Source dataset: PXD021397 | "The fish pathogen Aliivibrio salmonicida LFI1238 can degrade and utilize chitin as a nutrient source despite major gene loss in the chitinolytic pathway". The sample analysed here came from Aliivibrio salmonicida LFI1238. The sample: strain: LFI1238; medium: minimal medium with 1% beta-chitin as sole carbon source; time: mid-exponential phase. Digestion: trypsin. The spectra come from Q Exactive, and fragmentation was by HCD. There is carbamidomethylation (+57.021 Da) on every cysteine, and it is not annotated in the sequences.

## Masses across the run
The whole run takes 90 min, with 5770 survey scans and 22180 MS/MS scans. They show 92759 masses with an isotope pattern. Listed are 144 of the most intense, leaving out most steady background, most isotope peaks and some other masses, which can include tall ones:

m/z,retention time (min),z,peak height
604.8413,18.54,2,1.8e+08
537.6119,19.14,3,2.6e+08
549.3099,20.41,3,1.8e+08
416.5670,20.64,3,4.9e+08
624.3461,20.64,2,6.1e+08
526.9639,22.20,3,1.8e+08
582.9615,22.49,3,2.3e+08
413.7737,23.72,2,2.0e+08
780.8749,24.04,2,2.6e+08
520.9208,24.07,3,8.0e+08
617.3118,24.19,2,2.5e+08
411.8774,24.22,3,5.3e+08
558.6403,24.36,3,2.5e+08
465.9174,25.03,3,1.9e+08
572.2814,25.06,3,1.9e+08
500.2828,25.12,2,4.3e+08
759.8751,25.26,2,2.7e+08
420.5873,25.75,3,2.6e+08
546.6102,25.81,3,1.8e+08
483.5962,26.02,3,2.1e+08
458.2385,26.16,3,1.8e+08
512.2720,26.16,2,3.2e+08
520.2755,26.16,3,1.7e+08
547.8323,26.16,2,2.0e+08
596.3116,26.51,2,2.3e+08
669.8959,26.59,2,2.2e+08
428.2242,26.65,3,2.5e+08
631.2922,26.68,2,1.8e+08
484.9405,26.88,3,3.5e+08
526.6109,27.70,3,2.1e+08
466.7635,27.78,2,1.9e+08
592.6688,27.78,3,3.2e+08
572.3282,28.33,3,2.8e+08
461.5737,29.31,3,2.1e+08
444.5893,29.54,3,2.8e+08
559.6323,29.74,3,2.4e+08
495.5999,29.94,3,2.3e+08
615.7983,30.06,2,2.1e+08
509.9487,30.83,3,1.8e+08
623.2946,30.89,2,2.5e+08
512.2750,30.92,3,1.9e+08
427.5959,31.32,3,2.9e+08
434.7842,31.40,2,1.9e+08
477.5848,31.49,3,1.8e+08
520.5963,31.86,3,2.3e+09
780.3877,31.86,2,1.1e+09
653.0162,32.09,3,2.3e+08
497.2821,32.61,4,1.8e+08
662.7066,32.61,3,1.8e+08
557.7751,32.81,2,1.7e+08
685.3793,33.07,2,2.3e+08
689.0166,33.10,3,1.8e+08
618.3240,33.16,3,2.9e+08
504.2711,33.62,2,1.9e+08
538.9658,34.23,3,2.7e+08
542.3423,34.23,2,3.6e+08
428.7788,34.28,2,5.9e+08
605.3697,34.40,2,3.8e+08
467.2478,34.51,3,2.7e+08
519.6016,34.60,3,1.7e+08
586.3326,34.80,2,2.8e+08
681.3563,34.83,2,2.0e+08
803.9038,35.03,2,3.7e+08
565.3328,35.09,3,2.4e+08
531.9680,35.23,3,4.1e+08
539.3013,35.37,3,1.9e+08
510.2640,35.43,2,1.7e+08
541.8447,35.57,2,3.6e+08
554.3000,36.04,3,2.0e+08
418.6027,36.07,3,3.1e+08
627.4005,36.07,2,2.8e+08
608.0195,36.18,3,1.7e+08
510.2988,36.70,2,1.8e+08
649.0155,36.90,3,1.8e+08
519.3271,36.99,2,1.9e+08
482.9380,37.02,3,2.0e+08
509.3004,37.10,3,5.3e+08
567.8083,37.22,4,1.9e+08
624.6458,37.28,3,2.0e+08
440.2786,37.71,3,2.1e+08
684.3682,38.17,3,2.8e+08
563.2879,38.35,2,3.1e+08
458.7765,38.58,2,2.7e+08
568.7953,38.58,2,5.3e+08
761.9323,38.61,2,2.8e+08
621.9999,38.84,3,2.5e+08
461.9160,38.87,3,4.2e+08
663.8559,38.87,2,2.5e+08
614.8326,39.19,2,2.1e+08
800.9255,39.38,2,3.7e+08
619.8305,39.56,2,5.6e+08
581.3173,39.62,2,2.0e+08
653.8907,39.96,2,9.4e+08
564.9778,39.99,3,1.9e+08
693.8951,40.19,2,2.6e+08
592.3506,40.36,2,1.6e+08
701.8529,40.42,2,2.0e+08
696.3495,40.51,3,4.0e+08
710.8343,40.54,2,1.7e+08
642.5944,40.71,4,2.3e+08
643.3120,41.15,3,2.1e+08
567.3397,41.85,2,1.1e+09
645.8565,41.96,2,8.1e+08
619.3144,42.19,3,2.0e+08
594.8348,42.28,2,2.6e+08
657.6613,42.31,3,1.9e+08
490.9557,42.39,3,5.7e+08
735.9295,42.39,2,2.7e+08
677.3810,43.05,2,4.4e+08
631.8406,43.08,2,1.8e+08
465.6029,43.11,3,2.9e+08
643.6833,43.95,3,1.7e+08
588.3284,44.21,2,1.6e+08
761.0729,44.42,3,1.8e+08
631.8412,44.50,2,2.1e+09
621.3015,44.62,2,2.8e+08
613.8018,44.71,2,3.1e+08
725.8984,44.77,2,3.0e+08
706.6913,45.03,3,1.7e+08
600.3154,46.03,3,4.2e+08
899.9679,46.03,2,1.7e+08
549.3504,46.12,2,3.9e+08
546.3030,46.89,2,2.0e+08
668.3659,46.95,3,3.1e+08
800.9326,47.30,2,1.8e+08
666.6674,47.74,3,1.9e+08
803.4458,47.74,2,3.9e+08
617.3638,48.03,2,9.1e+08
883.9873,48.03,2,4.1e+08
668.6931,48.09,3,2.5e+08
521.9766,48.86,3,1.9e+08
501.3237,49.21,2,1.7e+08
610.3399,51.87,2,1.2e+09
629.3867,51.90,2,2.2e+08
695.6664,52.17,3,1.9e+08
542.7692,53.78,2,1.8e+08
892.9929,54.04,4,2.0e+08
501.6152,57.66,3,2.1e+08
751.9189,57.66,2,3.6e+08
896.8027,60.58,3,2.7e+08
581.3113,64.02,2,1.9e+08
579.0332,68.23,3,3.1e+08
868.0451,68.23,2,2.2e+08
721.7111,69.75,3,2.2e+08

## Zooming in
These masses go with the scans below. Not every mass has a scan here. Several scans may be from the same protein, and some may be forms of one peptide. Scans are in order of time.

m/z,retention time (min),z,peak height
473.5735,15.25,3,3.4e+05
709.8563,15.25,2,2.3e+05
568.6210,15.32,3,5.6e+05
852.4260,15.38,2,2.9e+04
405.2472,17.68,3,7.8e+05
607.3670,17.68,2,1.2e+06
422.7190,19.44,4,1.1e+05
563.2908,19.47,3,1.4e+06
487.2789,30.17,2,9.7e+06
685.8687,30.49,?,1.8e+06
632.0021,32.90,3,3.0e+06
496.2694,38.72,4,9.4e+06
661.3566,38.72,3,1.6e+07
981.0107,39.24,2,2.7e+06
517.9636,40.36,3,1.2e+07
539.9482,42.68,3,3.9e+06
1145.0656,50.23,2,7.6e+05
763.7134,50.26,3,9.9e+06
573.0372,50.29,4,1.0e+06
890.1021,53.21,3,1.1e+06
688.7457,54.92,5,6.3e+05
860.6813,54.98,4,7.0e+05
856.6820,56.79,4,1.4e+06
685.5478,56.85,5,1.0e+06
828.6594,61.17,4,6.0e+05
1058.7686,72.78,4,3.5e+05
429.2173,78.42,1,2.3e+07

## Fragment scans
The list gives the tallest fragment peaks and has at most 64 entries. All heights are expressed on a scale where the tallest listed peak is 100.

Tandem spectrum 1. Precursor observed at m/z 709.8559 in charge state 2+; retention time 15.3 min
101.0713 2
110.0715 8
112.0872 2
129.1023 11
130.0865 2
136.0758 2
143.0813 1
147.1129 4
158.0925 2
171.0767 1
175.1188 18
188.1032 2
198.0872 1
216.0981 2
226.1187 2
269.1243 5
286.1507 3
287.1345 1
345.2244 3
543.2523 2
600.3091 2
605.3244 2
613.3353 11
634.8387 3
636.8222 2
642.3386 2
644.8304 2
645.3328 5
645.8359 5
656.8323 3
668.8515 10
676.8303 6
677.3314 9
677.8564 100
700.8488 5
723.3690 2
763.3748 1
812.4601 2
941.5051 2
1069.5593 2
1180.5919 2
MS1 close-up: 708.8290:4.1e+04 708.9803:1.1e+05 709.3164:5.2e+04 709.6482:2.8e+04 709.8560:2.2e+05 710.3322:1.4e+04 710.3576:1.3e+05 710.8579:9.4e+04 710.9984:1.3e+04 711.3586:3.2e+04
Peak identities: 101.0713 = immonium Q, 112.0872 = immonium R-NH3, 158.0925 = y1-NH3, 175.1188 = y1, 269.1243 = b2-NH3, 286.1507 = b2, 287.1345 = y2-NH3, 543.2523 = b4, 600.3091 = y5-CH4SO, 613.3353 = y10-CH4SO^2, 636.8222 = y10-NH3^2, 645.3328 = y10^2, 645.8359 = y10^2 13C, 677.8564 = precursor-CH4SO^2, 700.8488 = precursor-H2O^2, 763.3748 = y6, 812.4601 = y7-CH4SO, 941.5051 = y8-CH4SO, 1069.5593 = y9-CH4SO, 1180.5919 = b10-CH4SO
Suggested sequence: ERQELVNM[Oxidation]VER - very high

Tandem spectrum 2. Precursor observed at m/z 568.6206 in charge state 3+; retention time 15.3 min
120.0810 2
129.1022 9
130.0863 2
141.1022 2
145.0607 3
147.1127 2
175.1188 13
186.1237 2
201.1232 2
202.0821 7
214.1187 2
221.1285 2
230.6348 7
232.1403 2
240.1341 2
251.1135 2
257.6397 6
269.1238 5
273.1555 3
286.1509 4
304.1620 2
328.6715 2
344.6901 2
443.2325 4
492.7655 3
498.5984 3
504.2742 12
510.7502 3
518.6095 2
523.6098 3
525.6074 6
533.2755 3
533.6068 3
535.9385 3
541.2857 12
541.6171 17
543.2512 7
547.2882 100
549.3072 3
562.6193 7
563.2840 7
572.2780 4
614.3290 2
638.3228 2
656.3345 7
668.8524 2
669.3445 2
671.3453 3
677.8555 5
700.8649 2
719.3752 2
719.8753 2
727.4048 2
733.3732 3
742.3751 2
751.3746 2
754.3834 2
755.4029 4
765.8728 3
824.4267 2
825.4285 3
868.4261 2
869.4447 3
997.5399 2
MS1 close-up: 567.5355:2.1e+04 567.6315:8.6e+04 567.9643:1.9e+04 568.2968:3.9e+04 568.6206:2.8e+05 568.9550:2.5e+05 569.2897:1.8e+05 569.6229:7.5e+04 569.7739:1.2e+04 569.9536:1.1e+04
Relative to scan 1, this peptide measures about 285.14 Da heavier. The peaks in common include scan 1's b2, b4 and y1.
Peak identities: 175.1188 = y1, 230.6348 = y3^2, 269.1238 = b2-NH3, 286.1509 = b2, 304.1620 = y2, 328.6715 = b5^2, 344.6901 = y5^2, 443.2325 = y3-NH3, 525.6074 = y12^3, 543.2512 = b4, 547.2882 = precursor-CH4SO^3, 562.6193 = precursor-H2O^3, 572.2780 = y4-NH3, 638.3228 = b5-H2O, 656.3345 = b5, 671.3453 = y5-NH3, 727.4048 = a6, 755.4029 = b6, 869.4447 = b7
Suggested sequence: ERQELVNM[Oxidation]VERER - very high

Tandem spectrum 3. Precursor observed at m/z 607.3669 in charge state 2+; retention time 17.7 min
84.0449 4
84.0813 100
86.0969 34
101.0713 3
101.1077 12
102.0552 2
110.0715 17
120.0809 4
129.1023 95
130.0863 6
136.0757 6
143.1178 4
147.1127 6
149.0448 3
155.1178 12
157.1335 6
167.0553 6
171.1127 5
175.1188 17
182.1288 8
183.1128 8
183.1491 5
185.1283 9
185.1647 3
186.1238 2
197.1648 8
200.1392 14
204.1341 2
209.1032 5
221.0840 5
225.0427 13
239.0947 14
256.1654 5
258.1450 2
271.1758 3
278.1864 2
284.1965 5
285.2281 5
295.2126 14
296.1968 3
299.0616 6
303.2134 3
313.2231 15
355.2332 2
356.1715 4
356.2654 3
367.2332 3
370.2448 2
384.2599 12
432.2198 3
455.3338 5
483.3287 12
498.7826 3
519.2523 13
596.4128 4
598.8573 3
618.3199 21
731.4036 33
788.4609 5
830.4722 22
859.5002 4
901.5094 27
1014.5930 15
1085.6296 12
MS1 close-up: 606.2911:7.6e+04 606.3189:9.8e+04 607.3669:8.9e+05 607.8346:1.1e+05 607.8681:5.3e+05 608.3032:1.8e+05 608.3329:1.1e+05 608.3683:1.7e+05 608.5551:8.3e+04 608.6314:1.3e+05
Peak identities: 84.0449 = immonium E-H2O, 84.0813 = immonium K-NH3, 86.0969 = immonium L/I, 101.0713 = immonium Q, 101.1077 = a1, 102.0552 = immonium E, 143.1178 = int. AV-CO, 157.1335 = int. AI-CO, 171.1127 = int. AV, 175.1188 = y1, 182.1288 = b2-H2O, 183.1128 = b2-NH3, 185.1283 = int. AI, 200.1392 = b2, 256.1654 = int. AIA, 284.1965 = int. IAV, 285.2281 = a3, 295.2126 = b3-H2O, 296.1968 = b3-NH3, 313.2231 = b3, 355.2332 = int. AIAV, 356.2654 = a4, 367.2332 = b4-NH3, 384.2599 = b4, 432.2198 = y3, 455.3338 = a5, 483.3287 = b5, 519.2523 = y4, 596.4128 = b6, 598.8573 = precursor-NH3^2, 618.3199 = y5, 731.4036 = y6, 830.4722 = y7, 901.5094 = y8, 1014.5930 = y9, 1085.6296 = y10
Suggested sequence: KAIAVIVSQER - very high

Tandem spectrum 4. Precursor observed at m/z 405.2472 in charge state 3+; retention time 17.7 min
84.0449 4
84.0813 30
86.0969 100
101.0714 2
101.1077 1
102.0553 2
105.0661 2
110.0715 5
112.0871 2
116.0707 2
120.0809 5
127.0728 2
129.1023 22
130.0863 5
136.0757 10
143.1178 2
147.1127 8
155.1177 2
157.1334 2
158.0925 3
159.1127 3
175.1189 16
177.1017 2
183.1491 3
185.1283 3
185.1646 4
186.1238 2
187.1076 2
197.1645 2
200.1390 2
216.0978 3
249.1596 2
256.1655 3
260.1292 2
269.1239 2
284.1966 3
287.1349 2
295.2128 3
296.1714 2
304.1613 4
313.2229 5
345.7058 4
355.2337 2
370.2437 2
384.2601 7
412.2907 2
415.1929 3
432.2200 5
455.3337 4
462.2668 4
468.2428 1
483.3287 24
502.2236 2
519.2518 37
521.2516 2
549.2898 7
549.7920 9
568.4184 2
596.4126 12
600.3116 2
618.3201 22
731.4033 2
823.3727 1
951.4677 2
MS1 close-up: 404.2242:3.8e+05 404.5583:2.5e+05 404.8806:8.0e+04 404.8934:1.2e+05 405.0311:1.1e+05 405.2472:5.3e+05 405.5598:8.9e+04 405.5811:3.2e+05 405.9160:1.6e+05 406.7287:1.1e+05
Same neutral mass as scan 3, in a different charge state and at about the same time. Shared peaks include that scan's b4, b5, b6, y1, y3, y4, y5 and y6.
Peak identities: 84.0449 = immonium E-H2O, 84.0813 = immonium K-NH3, 86.0969 = immonium L/I, 101.0714 = immonium Q, 101.1077 = a1, 102.0553 = immonium E, 112.0871 = immonium R-NH3, 157.1334 = int. AI-CO, 158.0925 = y1-NH3, 159.1127 = int. VS-CO, 175.1189 = y1, 185.1283 = int. AI, 187.1076 = int. VS, 200.1390 = b2, 216.0978 = int. SQ, 256.1655 = int. AIA, 260.1292 = y4^2, 284.1966 = int. IAV, 287.1349 = y2-NH3, 295.2128 = b3-H2O, 304.1613 = y2, 313.2229 = b3, 355.2337 = int. AIAV, 384.2601 = b4, 415.1929 = y3-NH3, 432.2200 = y3, 455.3337 = a5, 483.3287 = b5, 502.2236 = y4-NH3, 519.2518 = y4, 568.4184 = a6, 596.4126 = b6, 600.3116 = y5-H2O, 618.3201 = y5, 731.4033 = y6
Suggested sequence: KAIAVIVSQER - very high

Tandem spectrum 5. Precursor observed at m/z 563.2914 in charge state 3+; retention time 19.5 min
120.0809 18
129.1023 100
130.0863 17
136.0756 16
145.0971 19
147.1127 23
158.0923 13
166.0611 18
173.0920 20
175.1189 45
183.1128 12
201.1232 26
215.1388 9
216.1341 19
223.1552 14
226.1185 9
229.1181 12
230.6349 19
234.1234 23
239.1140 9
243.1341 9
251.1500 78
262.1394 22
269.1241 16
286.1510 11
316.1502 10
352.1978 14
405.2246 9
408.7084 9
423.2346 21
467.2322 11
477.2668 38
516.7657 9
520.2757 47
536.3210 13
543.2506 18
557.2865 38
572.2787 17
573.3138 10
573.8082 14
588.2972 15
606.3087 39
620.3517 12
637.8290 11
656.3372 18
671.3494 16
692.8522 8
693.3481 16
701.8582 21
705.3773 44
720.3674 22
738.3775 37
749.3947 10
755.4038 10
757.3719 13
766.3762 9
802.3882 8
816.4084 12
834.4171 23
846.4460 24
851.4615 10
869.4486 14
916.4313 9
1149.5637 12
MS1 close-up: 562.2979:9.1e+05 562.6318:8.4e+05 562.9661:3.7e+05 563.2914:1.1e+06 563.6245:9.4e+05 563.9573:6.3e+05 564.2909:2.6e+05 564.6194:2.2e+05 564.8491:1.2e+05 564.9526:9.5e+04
Against scan 2, the neutral mass is about 15.99 Da lighter. Recurring here: that scan's b2, b4, b5, b6, b7, y1 and y3^2. Moved by the same mass, divided by the ion's charge: that scan's y12^3 to 520.2757.
Peak identities: 158.0923 = y1-NH3, 175.1189 = y1, 230.6349 = y3^2, 269.1241 = b2-NH3, 286.1510 = b2, 467.2322 = y7^2, 516.7657 = y8^2, 520.2757 = y12^3, 543.2506 = b4, 557.2865 = precursor-H2O^3, 572.2787 = y4-NH3, 573.3138 = y9^2, 637.8290 = y10^2, 656.3372 = b5, 671.3494 = y5-NH3, 692.8522 = b11^2, 693.3481 = y11-NH3^2, 701.8582 = y11^2, 738.3775 = b6-NH3, 755.4038 = b6, 757.3719 = b12^2, 802.3882 = y6-NH3, 869.4486 = b7, 916.4313 = y7-NH3
Suggested sequence: ERQELVNMVERER - very high

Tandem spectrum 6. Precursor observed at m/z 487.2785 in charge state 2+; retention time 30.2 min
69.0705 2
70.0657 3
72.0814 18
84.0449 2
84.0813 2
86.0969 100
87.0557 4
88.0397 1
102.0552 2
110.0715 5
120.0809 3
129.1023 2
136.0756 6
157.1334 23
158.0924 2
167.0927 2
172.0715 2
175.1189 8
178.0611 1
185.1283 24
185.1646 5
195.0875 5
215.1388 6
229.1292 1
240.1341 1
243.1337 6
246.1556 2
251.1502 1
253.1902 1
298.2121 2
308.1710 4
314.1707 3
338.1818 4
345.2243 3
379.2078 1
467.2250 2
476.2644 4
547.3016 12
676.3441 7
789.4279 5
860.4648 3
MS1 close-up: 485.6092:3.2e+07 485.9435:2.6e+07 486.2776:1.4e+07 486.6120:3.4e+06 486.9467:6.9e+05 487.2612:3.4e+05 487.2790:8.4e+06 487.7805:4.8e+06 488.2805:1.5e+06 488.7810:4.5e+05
Peak identities: 72.0814 = immonium V, 84.0449 = immonium E-H2O, 86.0969 = immonium L/I, 102.0552 = immonium E, 157.1334 = a2, 158.0924 = y1-NH3, 175.1189 = y1, 185.1283 = b2, 215.1388 = int. LE-CO, 229.1292 = y2-NH3, 243.1337 = int. LE, 246.1556 = y2, 298.2121 = b3, 314.1707 = int. ALE, 345.2243 = y3, 476.2644 = y4, 547.3016 = y5, 676.3441 = y6, 789.4279 = y7, 860.4648 = y8
Suggested sequence: IALEAMVAR - very high

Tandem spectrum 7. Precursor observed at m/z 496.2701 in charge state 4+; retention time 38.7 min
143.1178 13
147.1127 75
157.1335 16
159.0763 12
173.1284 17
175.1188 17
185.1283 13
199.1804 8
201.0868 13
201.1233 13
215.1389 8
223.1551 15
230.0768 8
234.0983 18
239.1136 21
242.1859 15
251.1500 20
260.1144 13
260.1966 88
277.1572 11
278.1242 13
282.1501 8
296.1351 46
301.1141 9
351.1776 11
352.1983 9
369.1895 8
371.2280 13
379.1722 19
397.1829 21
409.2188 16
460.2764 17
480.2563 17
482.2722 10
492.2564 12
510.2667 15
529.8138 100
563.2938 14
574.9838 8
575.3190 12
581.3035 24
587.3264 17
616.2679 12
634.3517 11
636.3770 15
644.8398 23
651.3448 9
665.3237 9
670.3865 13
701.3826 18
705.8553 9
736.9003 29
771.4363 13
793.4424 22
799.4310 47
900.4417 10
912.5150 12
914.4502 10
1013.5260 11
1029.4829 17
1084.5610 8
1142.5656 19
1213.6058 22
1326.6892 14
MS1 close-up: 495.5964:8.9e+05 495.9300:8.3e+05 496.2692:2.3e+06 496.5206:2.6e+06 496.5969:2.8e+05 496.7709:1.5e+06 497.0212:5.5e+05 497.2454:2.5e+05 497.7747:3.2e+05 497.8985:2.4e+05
Peak identities: 147.1127 = y1, 157.1335 = int. LA-CO, 159.0763 = b2, 173.1284 = int. SI-CO, 185.1283 = int. LA, 201.0868 = int. AE, 201.1233 = int. SI, 223.1551 = int. HL-CO, 239.1136 = int. TH, 242.1859 = y2-H2O, 251.1500 = int. HL, 260.1966 = y2, 278.1242 = int. GTH-H2O, 282.1501 = b6-H2O^2, 296.1351 = int. GTH, 352.1983 = int. THL, 369.1895 = a4, 371.2280 = y3-H2O, 379.1722 = b4-H2O, 397.1829 = b4, 409.2188 = int. GTHL, 460.2764 = y4, 482.2722 = a5, 492.2564 = b5-H2O, 510.2667 = b5, 529.8138 = y9^2, 563.2938 = b6-H2O, 574.9838 = y15^3, 575.3190 = y15^3 13C, 581.3035 = b6, 587.3264 = y10^2, 644.8398 = y11^2, 701.3826 = y12^2, 736.9003 = y13^2, 793.4424 = y14^2
Suggested sequence: TGTHLALDDIRESIAELK - very high

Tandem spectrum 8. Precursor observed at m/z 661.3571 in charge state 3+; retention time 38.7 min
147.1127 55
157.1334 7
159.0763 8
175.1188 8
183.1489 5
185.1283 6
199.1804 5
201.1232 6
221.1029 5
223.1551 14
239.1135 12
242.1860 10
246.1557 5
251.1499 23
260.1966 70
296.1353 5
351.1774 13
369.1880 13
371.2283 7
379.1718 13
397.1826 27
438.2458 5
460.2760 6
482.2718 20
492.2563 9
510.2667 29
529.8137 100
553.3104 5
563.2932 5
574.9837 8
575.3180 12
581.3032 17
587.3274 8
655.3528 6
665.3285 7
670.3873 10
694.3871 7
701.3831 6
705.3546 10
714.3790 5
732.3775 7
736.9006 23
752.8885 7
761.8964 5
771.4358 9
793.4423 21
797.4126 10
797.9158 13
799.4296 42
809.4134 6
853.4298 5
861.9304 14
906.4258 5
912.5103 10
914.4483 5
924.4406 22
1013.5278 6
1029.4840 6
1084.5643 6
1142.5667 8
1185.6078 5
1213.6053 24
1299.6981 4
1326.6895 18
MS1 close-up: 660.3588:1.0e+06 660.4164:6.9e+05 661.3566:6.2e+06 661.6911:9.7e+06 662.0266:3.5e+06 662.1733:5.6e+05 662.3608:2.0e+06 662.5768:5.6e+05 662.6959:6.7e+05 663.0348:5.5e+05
Same neutral mass as scan 7, at another charge and at about the same time. Recurring here: scan 7's y2, y4, y9^2, y10^2, y12^2, y13^2, y14^2 and y15^3.
Peak identities: 147.1127 = y1, 157.1334 = int. LA-CO, 159.0763 = b2, 185.1283 = int. LA, 201.1232 = int. SI, 221.1029 = int. TH-H2O, 223.1551 = int. HL-CO, 239.1135 = int. TH, 242.1860 = y2-H2O, 251.1499 = int. HL, 260.1966 = y2, 296.1353 = int. GTH, 369.1880 = a4, 371.2283 = y3-H2O, 379.1718 = b4-H2O, 397.1826 = b4, 460.2760 = y4, 482.2718 = a5, 492.2563 = b5-H2O, 510.2667 = b5, 529.8137 = y9^2, 553.3104 = a6, 563.2932 = b6-H2O, 574.9837 = y15^3, 575.3180 = y15^3 13C, 581.3032 = b6, 587.3274 = y10^2, 655.3528 = precursor-H2O^3, 694.3871 = b7, 701.3831 = y12^2, 705.3546 = b13^2, 736.9006 = y13^2, 752.8885 = b14-H2O^2, 761.8964 = b14^2, 793.4423 = y14^2, 797.4126 = b15^2, 797.9158 = b15^2 13C, 809.4134 = b8, 853.4298 = b16-NH3^2, 861.9304 = b16^2, 906.4258 = b9-H2O, 924.4406 = b9
Suggested sequence: TGTHLALDDIRESIAELK - very high

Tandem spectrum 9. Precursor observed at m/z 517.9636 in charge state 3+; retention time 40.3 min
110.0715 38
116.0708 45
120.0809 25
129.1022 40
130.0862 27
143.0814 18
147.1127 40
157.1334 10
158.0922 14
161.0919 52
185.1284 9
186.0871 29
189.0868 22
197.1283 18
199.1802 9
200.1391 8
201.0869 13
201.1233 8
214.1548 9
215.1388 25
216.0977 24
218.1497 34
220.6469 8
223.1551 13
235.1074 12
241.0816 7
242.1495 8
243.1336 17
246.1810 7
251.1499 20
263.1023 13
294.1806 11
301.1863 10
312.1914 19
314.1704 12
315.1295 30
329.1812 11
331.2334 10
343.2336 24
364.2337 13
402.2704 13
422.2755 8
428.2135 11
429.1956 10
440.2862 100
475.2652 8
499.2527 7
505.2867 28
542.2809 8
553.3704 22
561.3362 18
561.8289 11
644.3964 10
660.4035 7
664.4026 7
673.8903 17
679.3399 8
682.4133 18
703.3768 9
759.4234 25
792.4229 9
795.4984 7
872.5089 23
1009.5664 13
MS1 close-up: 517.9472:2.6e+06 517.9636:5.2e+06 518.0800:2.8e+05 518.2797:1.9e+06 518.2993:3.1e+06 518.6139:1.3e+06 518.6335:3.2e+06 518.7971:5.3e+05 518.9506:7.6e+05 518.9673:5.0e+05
Peak identities: 110.0715 = immonium H, 129.1022 = y1-H2O, 130.0862 = y1-NH3, 147.1127 = y1, 161.0919 = a2, 189.0868 = b2, 200.1391 = y2-H2O, 201.1233 = y2-NH3, 218.1497 = y2, 314.1704 = int. IEA, 329.1812 = int. SQL, 331.2334 = y3, 364.2337 = int. LLH, 402.2704 = y4, 429.1956 = int. DIEA, 505.2867 = y9^2, 561.8289 = y10^2, 644.3964 = y6, 673.8903 = y12-NH3^2, 759.4234 = y7, 872.5089 = y8, 1009.5664 = y9
Suggested sequence: TSQLLHIDIEALAK - very high
Likely co-fragmented peptide: NAEIAEELELPPVK, 3+, precursor 517.95. Ions: 186.0871 = b2, 246.1810 = y2, 315.1295 = b3, 343.2336 = y3, 428.2135 = b4, 440.2862 = y4, 499.2527 = b5, 553.3704 = y5, 682.4133 = y6, 795.4984 = y7

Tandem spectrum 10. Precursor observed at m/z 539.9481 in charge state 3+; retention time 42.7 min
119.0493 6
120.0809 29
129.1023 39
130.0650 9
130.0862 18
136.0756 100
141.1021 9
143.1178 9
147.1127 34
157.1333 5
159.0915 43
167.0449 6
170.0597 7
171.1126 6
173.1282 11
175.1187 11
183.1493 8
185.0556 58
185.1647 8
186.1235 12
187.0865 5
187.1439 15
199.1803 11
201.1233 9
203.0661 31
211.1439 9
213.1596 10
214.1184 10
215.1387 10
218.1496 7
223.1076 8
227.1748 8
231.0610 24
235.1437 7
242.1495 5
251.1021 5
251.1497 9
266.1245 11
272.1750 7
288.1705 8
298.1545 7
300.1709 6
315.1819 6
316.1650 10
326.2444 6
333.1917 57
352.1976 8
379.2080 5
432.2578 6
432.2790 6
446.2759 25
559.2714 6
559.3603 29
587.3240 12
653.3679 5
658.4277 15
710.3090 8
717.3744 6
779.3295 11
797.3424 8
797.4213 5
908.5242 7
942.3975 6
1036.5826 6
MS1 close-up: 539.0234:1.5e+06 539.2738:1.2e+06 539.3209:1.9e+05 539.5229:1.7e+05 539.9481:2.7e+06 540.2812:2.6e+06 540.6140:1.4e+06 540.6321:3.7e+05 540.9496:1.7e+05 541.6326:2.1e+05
Peak identities: 129.1023 = y1-H2O, 130.0862 = y1-NH3, 136.0756 = immonium Y, 147.1127 = y1, 159.0915 = immonium W, 185.1647 = int. VL-CO, 187.1439 = int. TL-CO, 199.1803 = int. LL-CO, 203.0661 = a2, 213.1596 = int. VL, 215.1387 = int. TL, 223.1076 = int. SY-CO, 227.1748 = int. LL, 231.0610 = b2, 251.1021 = int. SY, 251.1497 = int. LH, 266.1245 = int. HQ, 272.1750 = int. LW-CO, 300.1709 = int. LW, 315.1819 = y2-H2O, 316.1650 = y2-NH3, 326.2444 = int. VLL, 333.1917 = y2, 352.1976 = int. TLH, 379.2080 = int. LHQ, 446.2759 = y3, 559.3603 = y4, 587.3240 = y9^2, 658.4277 = y5, 710.3090 = b6, 779.3295 = b7-H2O, 797.3424 = b7, 908.5242 = y7, 942.3975 = b8-H2O, 1036.5826 = y8
Suggested sequence: DDTLHQSYVLLWK - very high

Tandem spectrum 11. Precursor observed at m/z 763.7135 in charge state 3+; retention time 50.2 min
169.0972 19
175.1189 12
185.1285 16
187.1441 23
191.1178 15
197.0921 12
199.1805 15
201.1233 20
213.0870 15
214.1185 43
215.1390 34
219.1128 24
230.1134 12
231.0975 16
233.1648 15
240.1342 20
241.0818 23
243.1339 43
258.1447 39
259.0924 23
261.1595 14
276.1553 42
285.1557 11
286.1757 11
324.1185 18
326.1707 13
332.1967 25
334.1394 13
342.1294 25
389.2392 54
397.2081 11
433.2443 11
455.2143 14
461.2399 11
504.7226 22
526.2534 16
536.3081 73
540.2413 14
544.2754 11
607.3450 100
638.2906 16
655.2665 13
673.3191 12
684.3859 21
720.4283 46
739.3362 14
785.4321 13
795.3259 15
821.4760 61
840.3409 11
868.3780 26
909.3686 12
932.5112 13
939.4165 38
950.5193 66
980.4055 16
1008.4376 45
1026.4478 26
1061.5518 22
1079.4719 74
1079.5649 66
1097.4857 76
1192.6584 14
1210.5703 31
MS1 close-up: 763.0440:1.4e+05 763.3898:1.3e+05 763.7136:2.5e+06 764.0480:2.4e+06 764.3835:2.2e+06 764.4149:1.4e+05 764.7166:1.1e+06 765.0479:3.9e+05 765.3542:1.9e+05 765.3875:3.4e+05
Peak identities: 185.1285 = int. AI, 187.1441 = int. TI-CO, 191.1178 = int. AF-CO, 197.0921 = b2-NH3, 213.0870 = int. TE-H2O, 214.1185 = b2, 215.1390 = int. TI, 219.1128 = int. AF, 230.1134 = int. ASA, 231.0975 = int. TE, 233.1648 = int. FL-CO, 241.0818 = int. EE-H2O, 243.1339 = int. IE, 258.1447 = y2-H2O, 259.0924 = int. EE, 261.1595 = int. FL, 276.1553 = y2, 285.1557 = b3, 286.1757 = int. TIA, 332.1967 = int. IAF, 389.2392 = y3, 433.2443 = int. TIAF, 461.2399 = int. AFLE, 504.7226 = b10-H2O^2, 536.3081 = y4, 540.2413 = b11-H2O^2, 607.3450 = y5, 638.2906 = b6, 720.4283 = y6, 739.3362 = b7, 821.4760 = y7, 868.3780 = b8, 932.5112 = y8-H2O, 939.4165 = b9, 950.5193 = y8, 1008.4376 = b10-H2O, 1026.4478 = b10, 1061.5518 = y9-H2O, 1079.4719 = b11-H2O, 1079.5649 = y9, 1097.4857 = b11, 1210.5703 = b12
Suggested sequence: VNASEHTEASAIEETIAFLEK - very high

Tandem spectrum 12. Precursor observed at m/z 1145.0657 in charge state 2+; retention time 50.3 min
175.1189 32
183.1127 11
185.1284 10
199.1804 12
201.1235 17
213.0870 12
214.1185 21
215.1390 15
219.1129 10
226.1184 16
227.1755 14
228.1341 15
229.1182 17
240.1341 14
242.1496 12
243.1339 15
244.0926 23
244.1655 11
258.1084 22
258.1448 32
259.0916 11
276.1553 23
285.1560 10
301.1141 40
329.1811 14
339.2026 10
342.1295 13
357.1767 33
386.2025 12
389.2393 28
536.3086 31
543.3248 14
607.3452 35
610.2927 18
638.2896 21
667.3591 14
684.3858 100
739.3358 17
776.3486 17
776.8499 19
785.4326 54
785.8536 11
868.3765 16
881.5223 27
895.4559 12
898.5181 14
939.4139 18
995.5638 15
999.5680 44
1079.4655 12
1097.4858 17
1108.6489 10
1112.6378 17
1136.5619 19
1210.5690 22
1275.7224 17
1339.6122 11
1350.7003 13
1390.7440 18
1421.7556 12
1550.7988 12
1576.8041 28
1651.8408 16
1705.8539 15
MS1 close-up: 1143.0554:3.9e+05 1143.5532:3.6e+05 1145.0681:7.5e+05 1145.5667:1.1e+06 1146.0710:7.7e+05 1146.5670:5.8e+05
Same neutral mass as scan 11, at another charge and at about the same time. The peaks in common include scan 11's b8, b9, b11, b12, y2, y3, y4 and y5.
Peak identities: 214.1185 = b2, 258.1448 = y2-H2O, 276.1553 = y2, 285.1560 = b3, 389.2393 = y3, 536.3086 = y4, 607.3452 = y5, 610.2927 = a6, 638.2896 = b6, 739.3358 = b7, 776.3486 = b15-H2O^2, 776.8499 = b15-H2O^2 13C, 868.3765 = b8, 939.4139 = b9, 1079.4655 = b11-H2O, 1097.4858 = b11, 1136.5619 = precursor-NH3^2, 1210.5690 = b12, 1339.6122 = b13, 1421.7556 = y13, 1550.7988 = y14, 1651.8408 = y15
Suggested sequence: VNASEHTEASAIEETIAFLEK - very high

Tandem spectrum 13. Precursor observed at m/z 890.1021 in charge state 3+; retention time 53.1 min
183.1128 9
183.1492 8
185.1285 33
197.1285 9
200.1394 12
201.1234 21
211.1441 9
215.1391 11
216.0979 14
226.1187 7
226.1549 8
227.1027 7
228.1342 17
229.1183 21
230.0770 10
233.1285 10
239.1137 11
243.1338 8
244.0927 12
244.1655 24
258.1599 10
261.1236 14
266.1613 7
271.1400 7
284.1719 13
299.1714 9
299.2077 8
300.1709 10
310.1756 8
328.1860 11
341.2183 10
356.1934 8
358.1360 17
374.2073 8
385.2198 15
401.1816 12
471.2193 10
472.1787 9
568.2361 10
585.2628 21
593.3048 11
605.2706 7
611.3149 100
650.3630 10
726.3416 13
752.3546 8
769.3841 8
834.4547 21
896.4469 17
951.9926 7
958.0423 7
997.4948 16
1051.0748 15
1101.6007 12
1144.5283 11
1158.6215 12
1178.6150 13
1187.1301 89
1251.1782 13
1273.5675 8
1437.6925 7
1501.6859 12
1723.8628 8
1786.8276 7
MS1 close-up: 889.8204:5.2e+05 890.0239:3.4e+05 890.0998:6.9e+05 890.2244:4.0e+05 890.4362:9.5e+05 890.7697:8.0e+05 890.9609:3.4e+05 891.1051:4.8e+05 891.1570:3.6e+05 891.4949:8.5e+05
Peak identities: 185.1285 = b2, 266.1613 = y2-H2O, 284.1719 = y2, 299.1714 = b3, 328.1860 = int. VDL, 341.2183 = int. NLI, 356.1934 = int. QNL, 358.1360 = int. NDQ, 385.2198 = y3, 401.1816 = int. WVD, 471.2193 = int. INDQ, 472.1787 = int. NDQN, 593.3048 = y5-H2O, 611.3149 = y5, 726.3416 = y6, 752.3546 = b7-NH3, 769.3841 = b7, 896.4469 = y8, 997.4948 = y9, 1144.5283 = y10, 1273.5675 = y11, 1437.6925 = y13-CH4SO, 1501.6859 = y13, 1786.8276 = y15
Suggested sequence: AINDQNLIWVDLEM[Oxidation]TGLDPETHK - very high

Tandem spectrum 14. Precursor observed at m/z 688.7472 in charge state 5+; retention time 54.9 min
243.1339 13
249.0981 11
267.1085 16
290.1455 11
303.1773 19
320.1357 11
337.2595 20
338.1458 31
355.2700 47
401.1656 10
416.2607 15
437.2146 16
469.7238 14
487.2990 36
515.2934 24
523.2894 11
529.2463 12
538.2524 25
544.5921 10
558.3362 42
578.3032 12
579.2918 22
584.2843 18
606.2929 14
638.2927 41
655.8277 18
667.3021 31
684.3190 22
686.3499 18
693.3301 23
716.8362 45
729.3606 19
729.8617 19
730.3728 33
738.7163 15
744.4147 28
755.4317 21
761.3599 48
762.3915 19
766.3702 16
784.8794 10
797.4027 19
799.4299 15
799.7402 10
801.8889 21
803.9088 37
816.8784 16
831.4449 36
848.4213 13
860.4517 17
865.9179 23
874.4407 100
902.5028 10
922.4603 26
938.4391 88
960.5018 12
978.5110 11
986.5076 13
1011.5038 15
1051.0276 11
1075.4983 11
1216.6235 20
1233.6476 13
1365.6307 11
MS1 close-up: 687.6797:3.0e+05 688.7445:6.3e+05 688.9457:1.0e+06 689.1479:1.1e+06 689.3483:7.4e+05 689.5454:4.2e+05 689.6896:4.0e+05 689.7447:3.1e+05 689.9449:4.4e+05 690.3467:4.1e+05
Peak identities: 320.1357 = int. AEH-H2O, 337.2595 = b3-H2O, 338.1458 = int. AEH, 355.2700 = b3, 401.1656 = int. PSSE, 437.2146 = int. VAEH, 469.7238 = y8^2, 515.2934 = y5-CH4SO, 529.2463 = y9-H2O^2, 538.2524 = y9^2, 579.2918 = y5, 606.2929 = y11-CH4SO^2, 638.2927 = y11^2, 729.3606 = y13-CH4SO^2, 729.8617 = y13-CH4SO^2 13C, 730.3728 = b13^2, 755.4317 = b7, 761.3599 = y13^2, 803.9088 = b14^2, 816.8784 = y14-NH3^2, 860.4517 = b15^2, 874.4407 = y8-CH4SO, 902.5028 = b8, 938.4391 = y8, 1011.5038 = y9-CH4SO, 1075.4983 = y9, 1216.6235 = b11
Suggested sequence: KLLPSSEFNEAKDFIAQFVAEHPFDSVAM[Oxidation]R - high

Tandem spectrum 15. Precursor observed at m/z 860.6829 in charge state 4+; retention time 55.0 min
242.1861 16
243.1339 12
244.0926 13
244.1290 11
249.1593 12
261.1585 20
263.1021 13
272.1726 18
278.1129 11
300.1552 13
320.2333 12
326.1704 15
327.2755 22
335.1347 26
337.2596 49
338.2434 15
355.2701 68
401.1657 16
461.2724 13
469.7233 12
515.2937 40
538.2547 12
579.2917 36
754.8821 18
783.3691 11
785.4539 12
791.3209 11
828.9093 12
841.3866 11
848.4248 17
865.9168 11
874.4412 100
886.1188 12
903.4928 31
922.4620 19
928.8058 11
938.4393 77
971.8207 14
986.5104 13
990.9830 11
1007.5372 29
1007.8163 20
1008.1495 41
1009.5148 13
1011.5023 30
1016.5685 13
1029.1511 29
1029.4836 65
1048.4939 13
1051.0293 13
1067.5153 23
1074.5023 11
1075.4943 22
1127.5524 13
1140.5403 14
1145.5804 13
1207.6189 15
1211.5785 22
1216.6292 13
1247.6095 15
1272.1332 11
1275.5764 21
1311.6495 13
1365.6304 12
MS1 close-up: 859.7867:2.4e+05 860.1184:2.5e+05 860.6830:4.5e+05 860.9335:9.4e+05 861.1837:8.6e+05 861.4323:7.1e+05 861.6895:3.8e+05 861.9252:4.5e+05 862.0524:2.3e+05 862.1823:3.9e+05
Same neutral mass as scan 14, at another charge and at about the same time. Recurring here: scan 14's b3, b11, y5, y8, y8^2, y9 and y9^2.
Peak identities: 242.1861 = b2, 300.1552 = int. VAE, 327.2755 = a3, 337.2596 = b3-H2O, 338.2434 = b3-NH3, 355.2701 = b3, 401.1657 = int. PSSE, 469.7233 = y8^2, 515.2937 = y5-CH4SO, 538.2547 = y9^2, 579.2917 = y5, 841.3866 = y7, 874.4412 = y8-CH4SO, 938.4393 = y8, 990.9830 = y17^2, 1011.5023 = y9-CH4SO, 1029.1511 = y27^3, 1029.4836 = y27^3 13C, 1048.4939 = y18^2, 1075.4943 = y9, 1140.5403 = y10-CH4SO, 1145.5804 = b10, 1211.5785 = y11-CH4SO, 1216.6292 = b11, 1275.5764 = y11
Suggested sequence: KLLPSSEFNEAKDFIAQFVAEHPFDSVAM[Oxidation]R - high

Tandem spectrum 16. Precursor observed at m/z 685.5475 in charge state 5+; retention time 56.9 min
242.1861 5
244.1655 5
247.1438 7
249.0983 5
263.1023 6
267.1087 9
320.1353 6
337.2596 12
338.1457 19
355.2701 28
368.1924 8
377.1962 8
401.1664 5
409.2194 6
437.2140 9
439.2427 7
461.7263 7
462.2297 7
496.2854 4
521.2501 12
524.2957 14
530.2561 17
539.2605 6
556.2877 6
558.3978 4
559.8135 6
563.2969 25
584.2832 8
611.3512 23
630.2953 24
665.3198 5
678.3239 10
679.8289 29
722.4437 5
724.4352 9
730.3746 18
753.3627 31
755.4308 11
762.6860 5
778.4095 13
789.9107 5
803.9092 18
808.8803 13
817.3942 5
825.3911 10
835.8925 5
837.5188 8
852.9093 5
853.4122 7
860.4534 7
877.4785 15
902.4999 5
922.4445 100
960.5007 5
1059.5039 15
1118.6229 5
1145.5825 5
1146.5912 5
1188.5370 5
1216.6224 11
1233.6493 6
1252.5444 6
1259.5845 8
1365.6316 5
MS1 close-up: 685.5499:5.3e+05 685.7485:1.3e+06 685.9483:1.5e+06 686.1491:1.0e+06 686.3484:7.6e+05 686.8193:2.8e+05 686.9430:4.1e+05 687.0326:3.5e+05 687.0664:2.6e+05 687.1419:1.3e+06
Compared with scan 14, this peptide measures about 16.00 Da lighter. Shared peaks include that scan's b3, b7, b8, b11, b13^2, b14^2 and b15^2. Shifted by that mass, divided by the ion's charge: that scan's y5 to 563.2969, y8 to 922.4445, y8^2 to 461.7263, y9 to 1059.5039, y9^2 to 530.2561.
Peak identities: 242.1861 = b2, 247.1438 = int. FV, 249.0983 = int. EH-H2O, 263.1023 = int. DF, 267.1087 = int. EH, 320.1353 = int. AEH-H2O, 337.2596 = b3-H2O, 338.1457 = int. AEH, 355.2701 = b3, 377.1962 = y3, 401.1664 = int. PSSE, 437.2140 = int. VAEH, 461.7263 = y8^2, 462.2297 = y8^2 13C, 521.2501 = y9-H2O^2, 530.2561 = y9^2, 563.2969 = y5, 630.2953 = y11^2, 678.3239 = y6, 679.8289 = y12^2, 730.3746 = b13^2, 753.3627 = y13^2, 755.4308 = b7, 803.9092 = b14^2, 808.8803 = y14-NH3^2, 817.3942 = y14^2, 825.3911 = y7, 852.9093 = y15^2, 853.4122 = y15^2 13C, 860.4534 = b15^2, 902.4999 = b8, 922.4445 = y8, 1059.5039 = y9, 1145.5825 = b10, 1146.5912 = b10 13C, 1188.5370 = y10, 1216.6224 = b11, 1259.5845 = y11
Suggested sequence: KLLPSSEFNEAKDFIAQFVAEHPFDSVAMR - very high

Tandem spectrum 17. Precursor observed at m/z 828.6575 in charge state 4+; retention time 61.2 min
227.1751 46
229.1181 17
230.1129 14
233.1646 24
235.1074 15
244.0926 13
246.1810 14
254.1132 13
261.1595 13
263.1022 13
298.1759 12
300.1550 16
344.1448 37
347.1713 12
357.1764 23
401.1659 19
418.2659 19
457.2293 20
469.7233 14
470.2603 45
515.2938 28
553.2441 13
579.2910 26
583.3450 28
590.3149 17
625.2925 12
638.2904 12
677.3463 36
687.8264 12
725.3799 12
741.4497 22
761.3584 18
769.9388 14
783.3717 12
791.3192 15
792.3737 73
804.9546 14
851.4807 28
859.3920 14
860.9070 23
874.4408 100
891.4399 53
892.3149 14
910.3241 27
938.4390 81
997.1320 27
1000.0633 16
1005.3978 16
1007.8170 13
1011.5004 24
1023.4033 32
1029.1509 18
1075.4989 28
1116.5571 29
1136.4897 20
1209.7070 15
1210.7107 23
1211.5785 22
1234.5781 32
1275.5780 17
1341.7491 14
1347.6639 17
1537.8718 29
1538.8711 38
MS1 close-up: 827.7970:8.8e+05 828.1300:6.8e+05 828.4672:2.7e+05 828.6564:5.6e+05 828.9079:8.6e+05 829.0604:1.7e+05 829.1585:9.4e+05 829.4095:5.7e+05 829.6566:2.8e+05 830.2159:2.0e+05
Relative to scan 14, the neutral mass is about 128.10 Da lighter. The peaks in common include scan 14's y5, y8, y8^2, y9, y11^2 and y13^2. Shifted by that mass: that scan's b3 to 227.1751 (b2 here).
Peak identities: 227.1751 = b2, 469.7233 = y8^2, 515.2938 = y5-CH4SO, 579.2910 = y5, 638.2904 = y11^2, 687.8264 = y12^2, 761.3584 = y13^2, 860.9070 = y15^2, 874.4408 = y8-CH4SO, 938.4390 = y8, 1011.5004 = y9-CH4SO, 1029.1509 = y27^3, 1075.4989 = y9, 1211.5785 = y11-CH4SO, 1275.5780 = y11
Suggested sequence: LLPSSEFNEAKDFIAQFVAEHPFDSVAM[Oxidation]R - high
Likely co-fragmented peptide: AM[Oxidation]EGDGEGFIIIDDLVDSGDTAVK, 3+, precursor 828.39. Ions: 246.1810 = y2, 418.2659 = y4, 590.3149 = y6, 677.3463 = y7, 792.3737 = y8, 891.4399 = y9, 910.3241 = b9, 1023.4033 = b10, 1136.4897 = b11, 1234.5781 = y12, 1347.6639 = y13

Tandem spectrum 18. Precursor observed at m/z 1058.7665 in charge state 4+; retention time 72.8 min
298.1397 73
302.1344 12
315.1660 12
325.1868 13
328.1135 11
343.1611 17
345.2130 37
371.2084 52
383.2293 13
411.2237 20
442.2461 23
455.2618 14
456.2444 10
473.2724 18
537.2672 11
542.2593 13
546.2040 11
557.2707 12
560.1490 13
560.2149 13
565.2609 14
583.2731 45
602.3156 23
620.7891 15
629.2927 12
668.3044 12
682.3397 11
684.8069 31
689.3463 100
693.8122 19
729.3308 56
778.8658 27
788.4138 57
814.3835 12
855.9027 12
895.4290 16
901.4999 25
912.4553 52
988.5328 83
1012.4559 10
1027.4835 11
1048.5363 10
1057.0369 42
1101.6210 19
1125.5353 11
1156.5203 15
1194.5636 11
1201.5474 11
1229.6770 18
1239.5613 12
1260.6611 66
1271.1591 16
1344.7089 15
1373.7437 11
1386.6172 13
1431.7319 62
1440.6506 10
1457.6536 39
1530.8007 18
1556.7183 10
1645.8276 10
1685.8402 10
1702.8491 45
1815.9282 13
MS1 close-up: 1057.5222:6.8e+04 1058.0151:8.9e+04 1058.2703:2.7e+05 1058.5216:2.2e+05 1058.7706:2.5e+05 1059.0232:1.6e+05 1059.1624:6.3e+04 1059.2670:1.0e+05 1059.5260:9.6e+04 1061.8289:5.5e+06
Peak identities: 298.1397 = int. PEA, 302.1344 = int. TEA, 343.1611 = int. NID, 345.2130 = y3, 371.2084 = b3, 411.2237 = int. PEAL, 442.2461 = b4, 455.2618 = y4-H2O, 456.2444 = y4-NH3, 473.2724 = y4, 557.2707 = b5, 583.2731 = int. PEALGD, 602.3156 = y5, 668.3044 = b6-NH3, 689.3463 = y6, 788.4138 = y7, 895.4290 = b8-NH3, 901.4999 = y8, 912.4553 = b8, 988.5328 = y9, 1027.4835 = b9, 1057.0369 = y20^2, 1101.6210 = y10, 1156.5203 = b10, 1229.6770 = y11, 1239.5613 = b11-H2O, 1344.7089 = y12, 1386.6172 = b12, 1431.7319 = y13, 1457.6536 = b13, 1530.8007 = y14, 1556.7183 = b14, 1645.8276 = y15, 1702.8491 = y16, 1815.9282 = y17
Suggested sequence: AWLADQNIDETEAVATLGSMPEALGDVSDQLSLVSEQTPK selected as M+3 - very high

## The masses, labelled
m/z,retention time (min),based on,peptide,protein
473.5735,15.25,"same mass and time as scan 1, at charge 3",ERQELVNM[Oxidation]VER,Exported protein (B6EIV1)
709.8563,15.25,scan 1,ERQELVNM[Oxidation]VER,Exported protein (B6EIV1)
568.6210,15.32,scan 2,ERQELVNM[Oxidation]VERER,Exported protein (B6EIV1)
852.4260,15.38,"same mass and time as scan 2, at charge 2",ERQELVNM[Oxidation]VERER,Exported protein (B6EIV1)
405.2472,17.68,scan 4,KAIAVIVSQER,Exported protein (B6EIV1)
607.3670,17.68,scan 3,KAIAVIVSQER,Exported protein (B6EIV1)
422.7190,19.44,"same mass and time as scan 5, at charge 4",ERQELVNMVERER,Exported protein (B6EIV1)
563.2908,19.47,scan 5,ERQELVNMVERER,Exported protein (B6EIV1)
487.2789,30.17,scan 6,IALEAMVAR,Exported protein (B6EIV1)
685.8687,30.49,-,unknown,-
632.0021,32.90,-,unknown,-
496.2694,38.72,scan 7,TGTHLALDDIRESIAELK,orn
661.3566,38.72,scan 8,TGTHLALDDIRESIAELK,orn
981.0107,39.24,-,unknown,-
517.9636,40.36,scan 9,TSQLLHIDIEALAK,Exported protein (B6EIV1)
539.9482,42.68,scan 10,DDTLHQSYVLLWK,Exported protein (B6EIV1)
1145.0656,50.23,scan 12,VNASEHTEASAIEETIAFLEK,orn
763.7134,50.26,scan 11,VNASEHTEASAIEETIAFLEK,orn
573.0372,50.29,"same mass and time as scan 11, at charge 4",VNASEHTEASAIEETIAFLEK,orn
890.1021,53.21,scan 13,AINDQNLIWVDLEM[Oxidation]TGLDPETHK,orn
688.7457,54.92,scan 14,KLLPSSEFNEAKDFIAQFVAEHPFDSVAM[Oxidation]R,Exported protein (B6EIV1)
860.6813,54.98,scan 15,KLLPSSEFNEAKDFIAQFVAEHPFDSVAM[Oxidation]R,Exported protein (B6EIV1)
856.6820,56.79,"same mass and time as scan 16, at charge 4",KLLPSSEFNEAKDFIAQFVAEHPFDSVAMR,Exported protein (B6EIV1)
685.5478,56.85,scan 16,KLLPSSEFNEAKDFIAQFVAEHPFDSVAMR,Exported protein (B6EIV1)
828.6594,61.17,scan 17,LLPSSEFNEAKDFIAQFVAEHPFDSVAM[Oxidation]R,Exported protein (B6EIV1)
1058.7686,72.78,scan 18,AWLADQNIDETEAVATLGSMPEALGDVSDQLSLVSEQTPK selected as M+3,Exported protein (B6EIV1)
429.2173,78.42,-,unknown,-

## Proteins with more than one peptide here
- Scans 1, 2, 3, 4, 5, 6, 9, 10, 14, 15, 16, 17 and 18: 9 peptides of Exported protein (VSAL_I1060, B6EIV1). These scans cover residues 70-82, 134-177, 184-223 and 302-334 of its 396 residues.
- Scans 7, 8, 11, 12 and 13: 3 peptides of Oligoribonuclease (orn, B6EMR3). These scans cover residues 2-24, 75-95 and 155-172 of its 181 residues.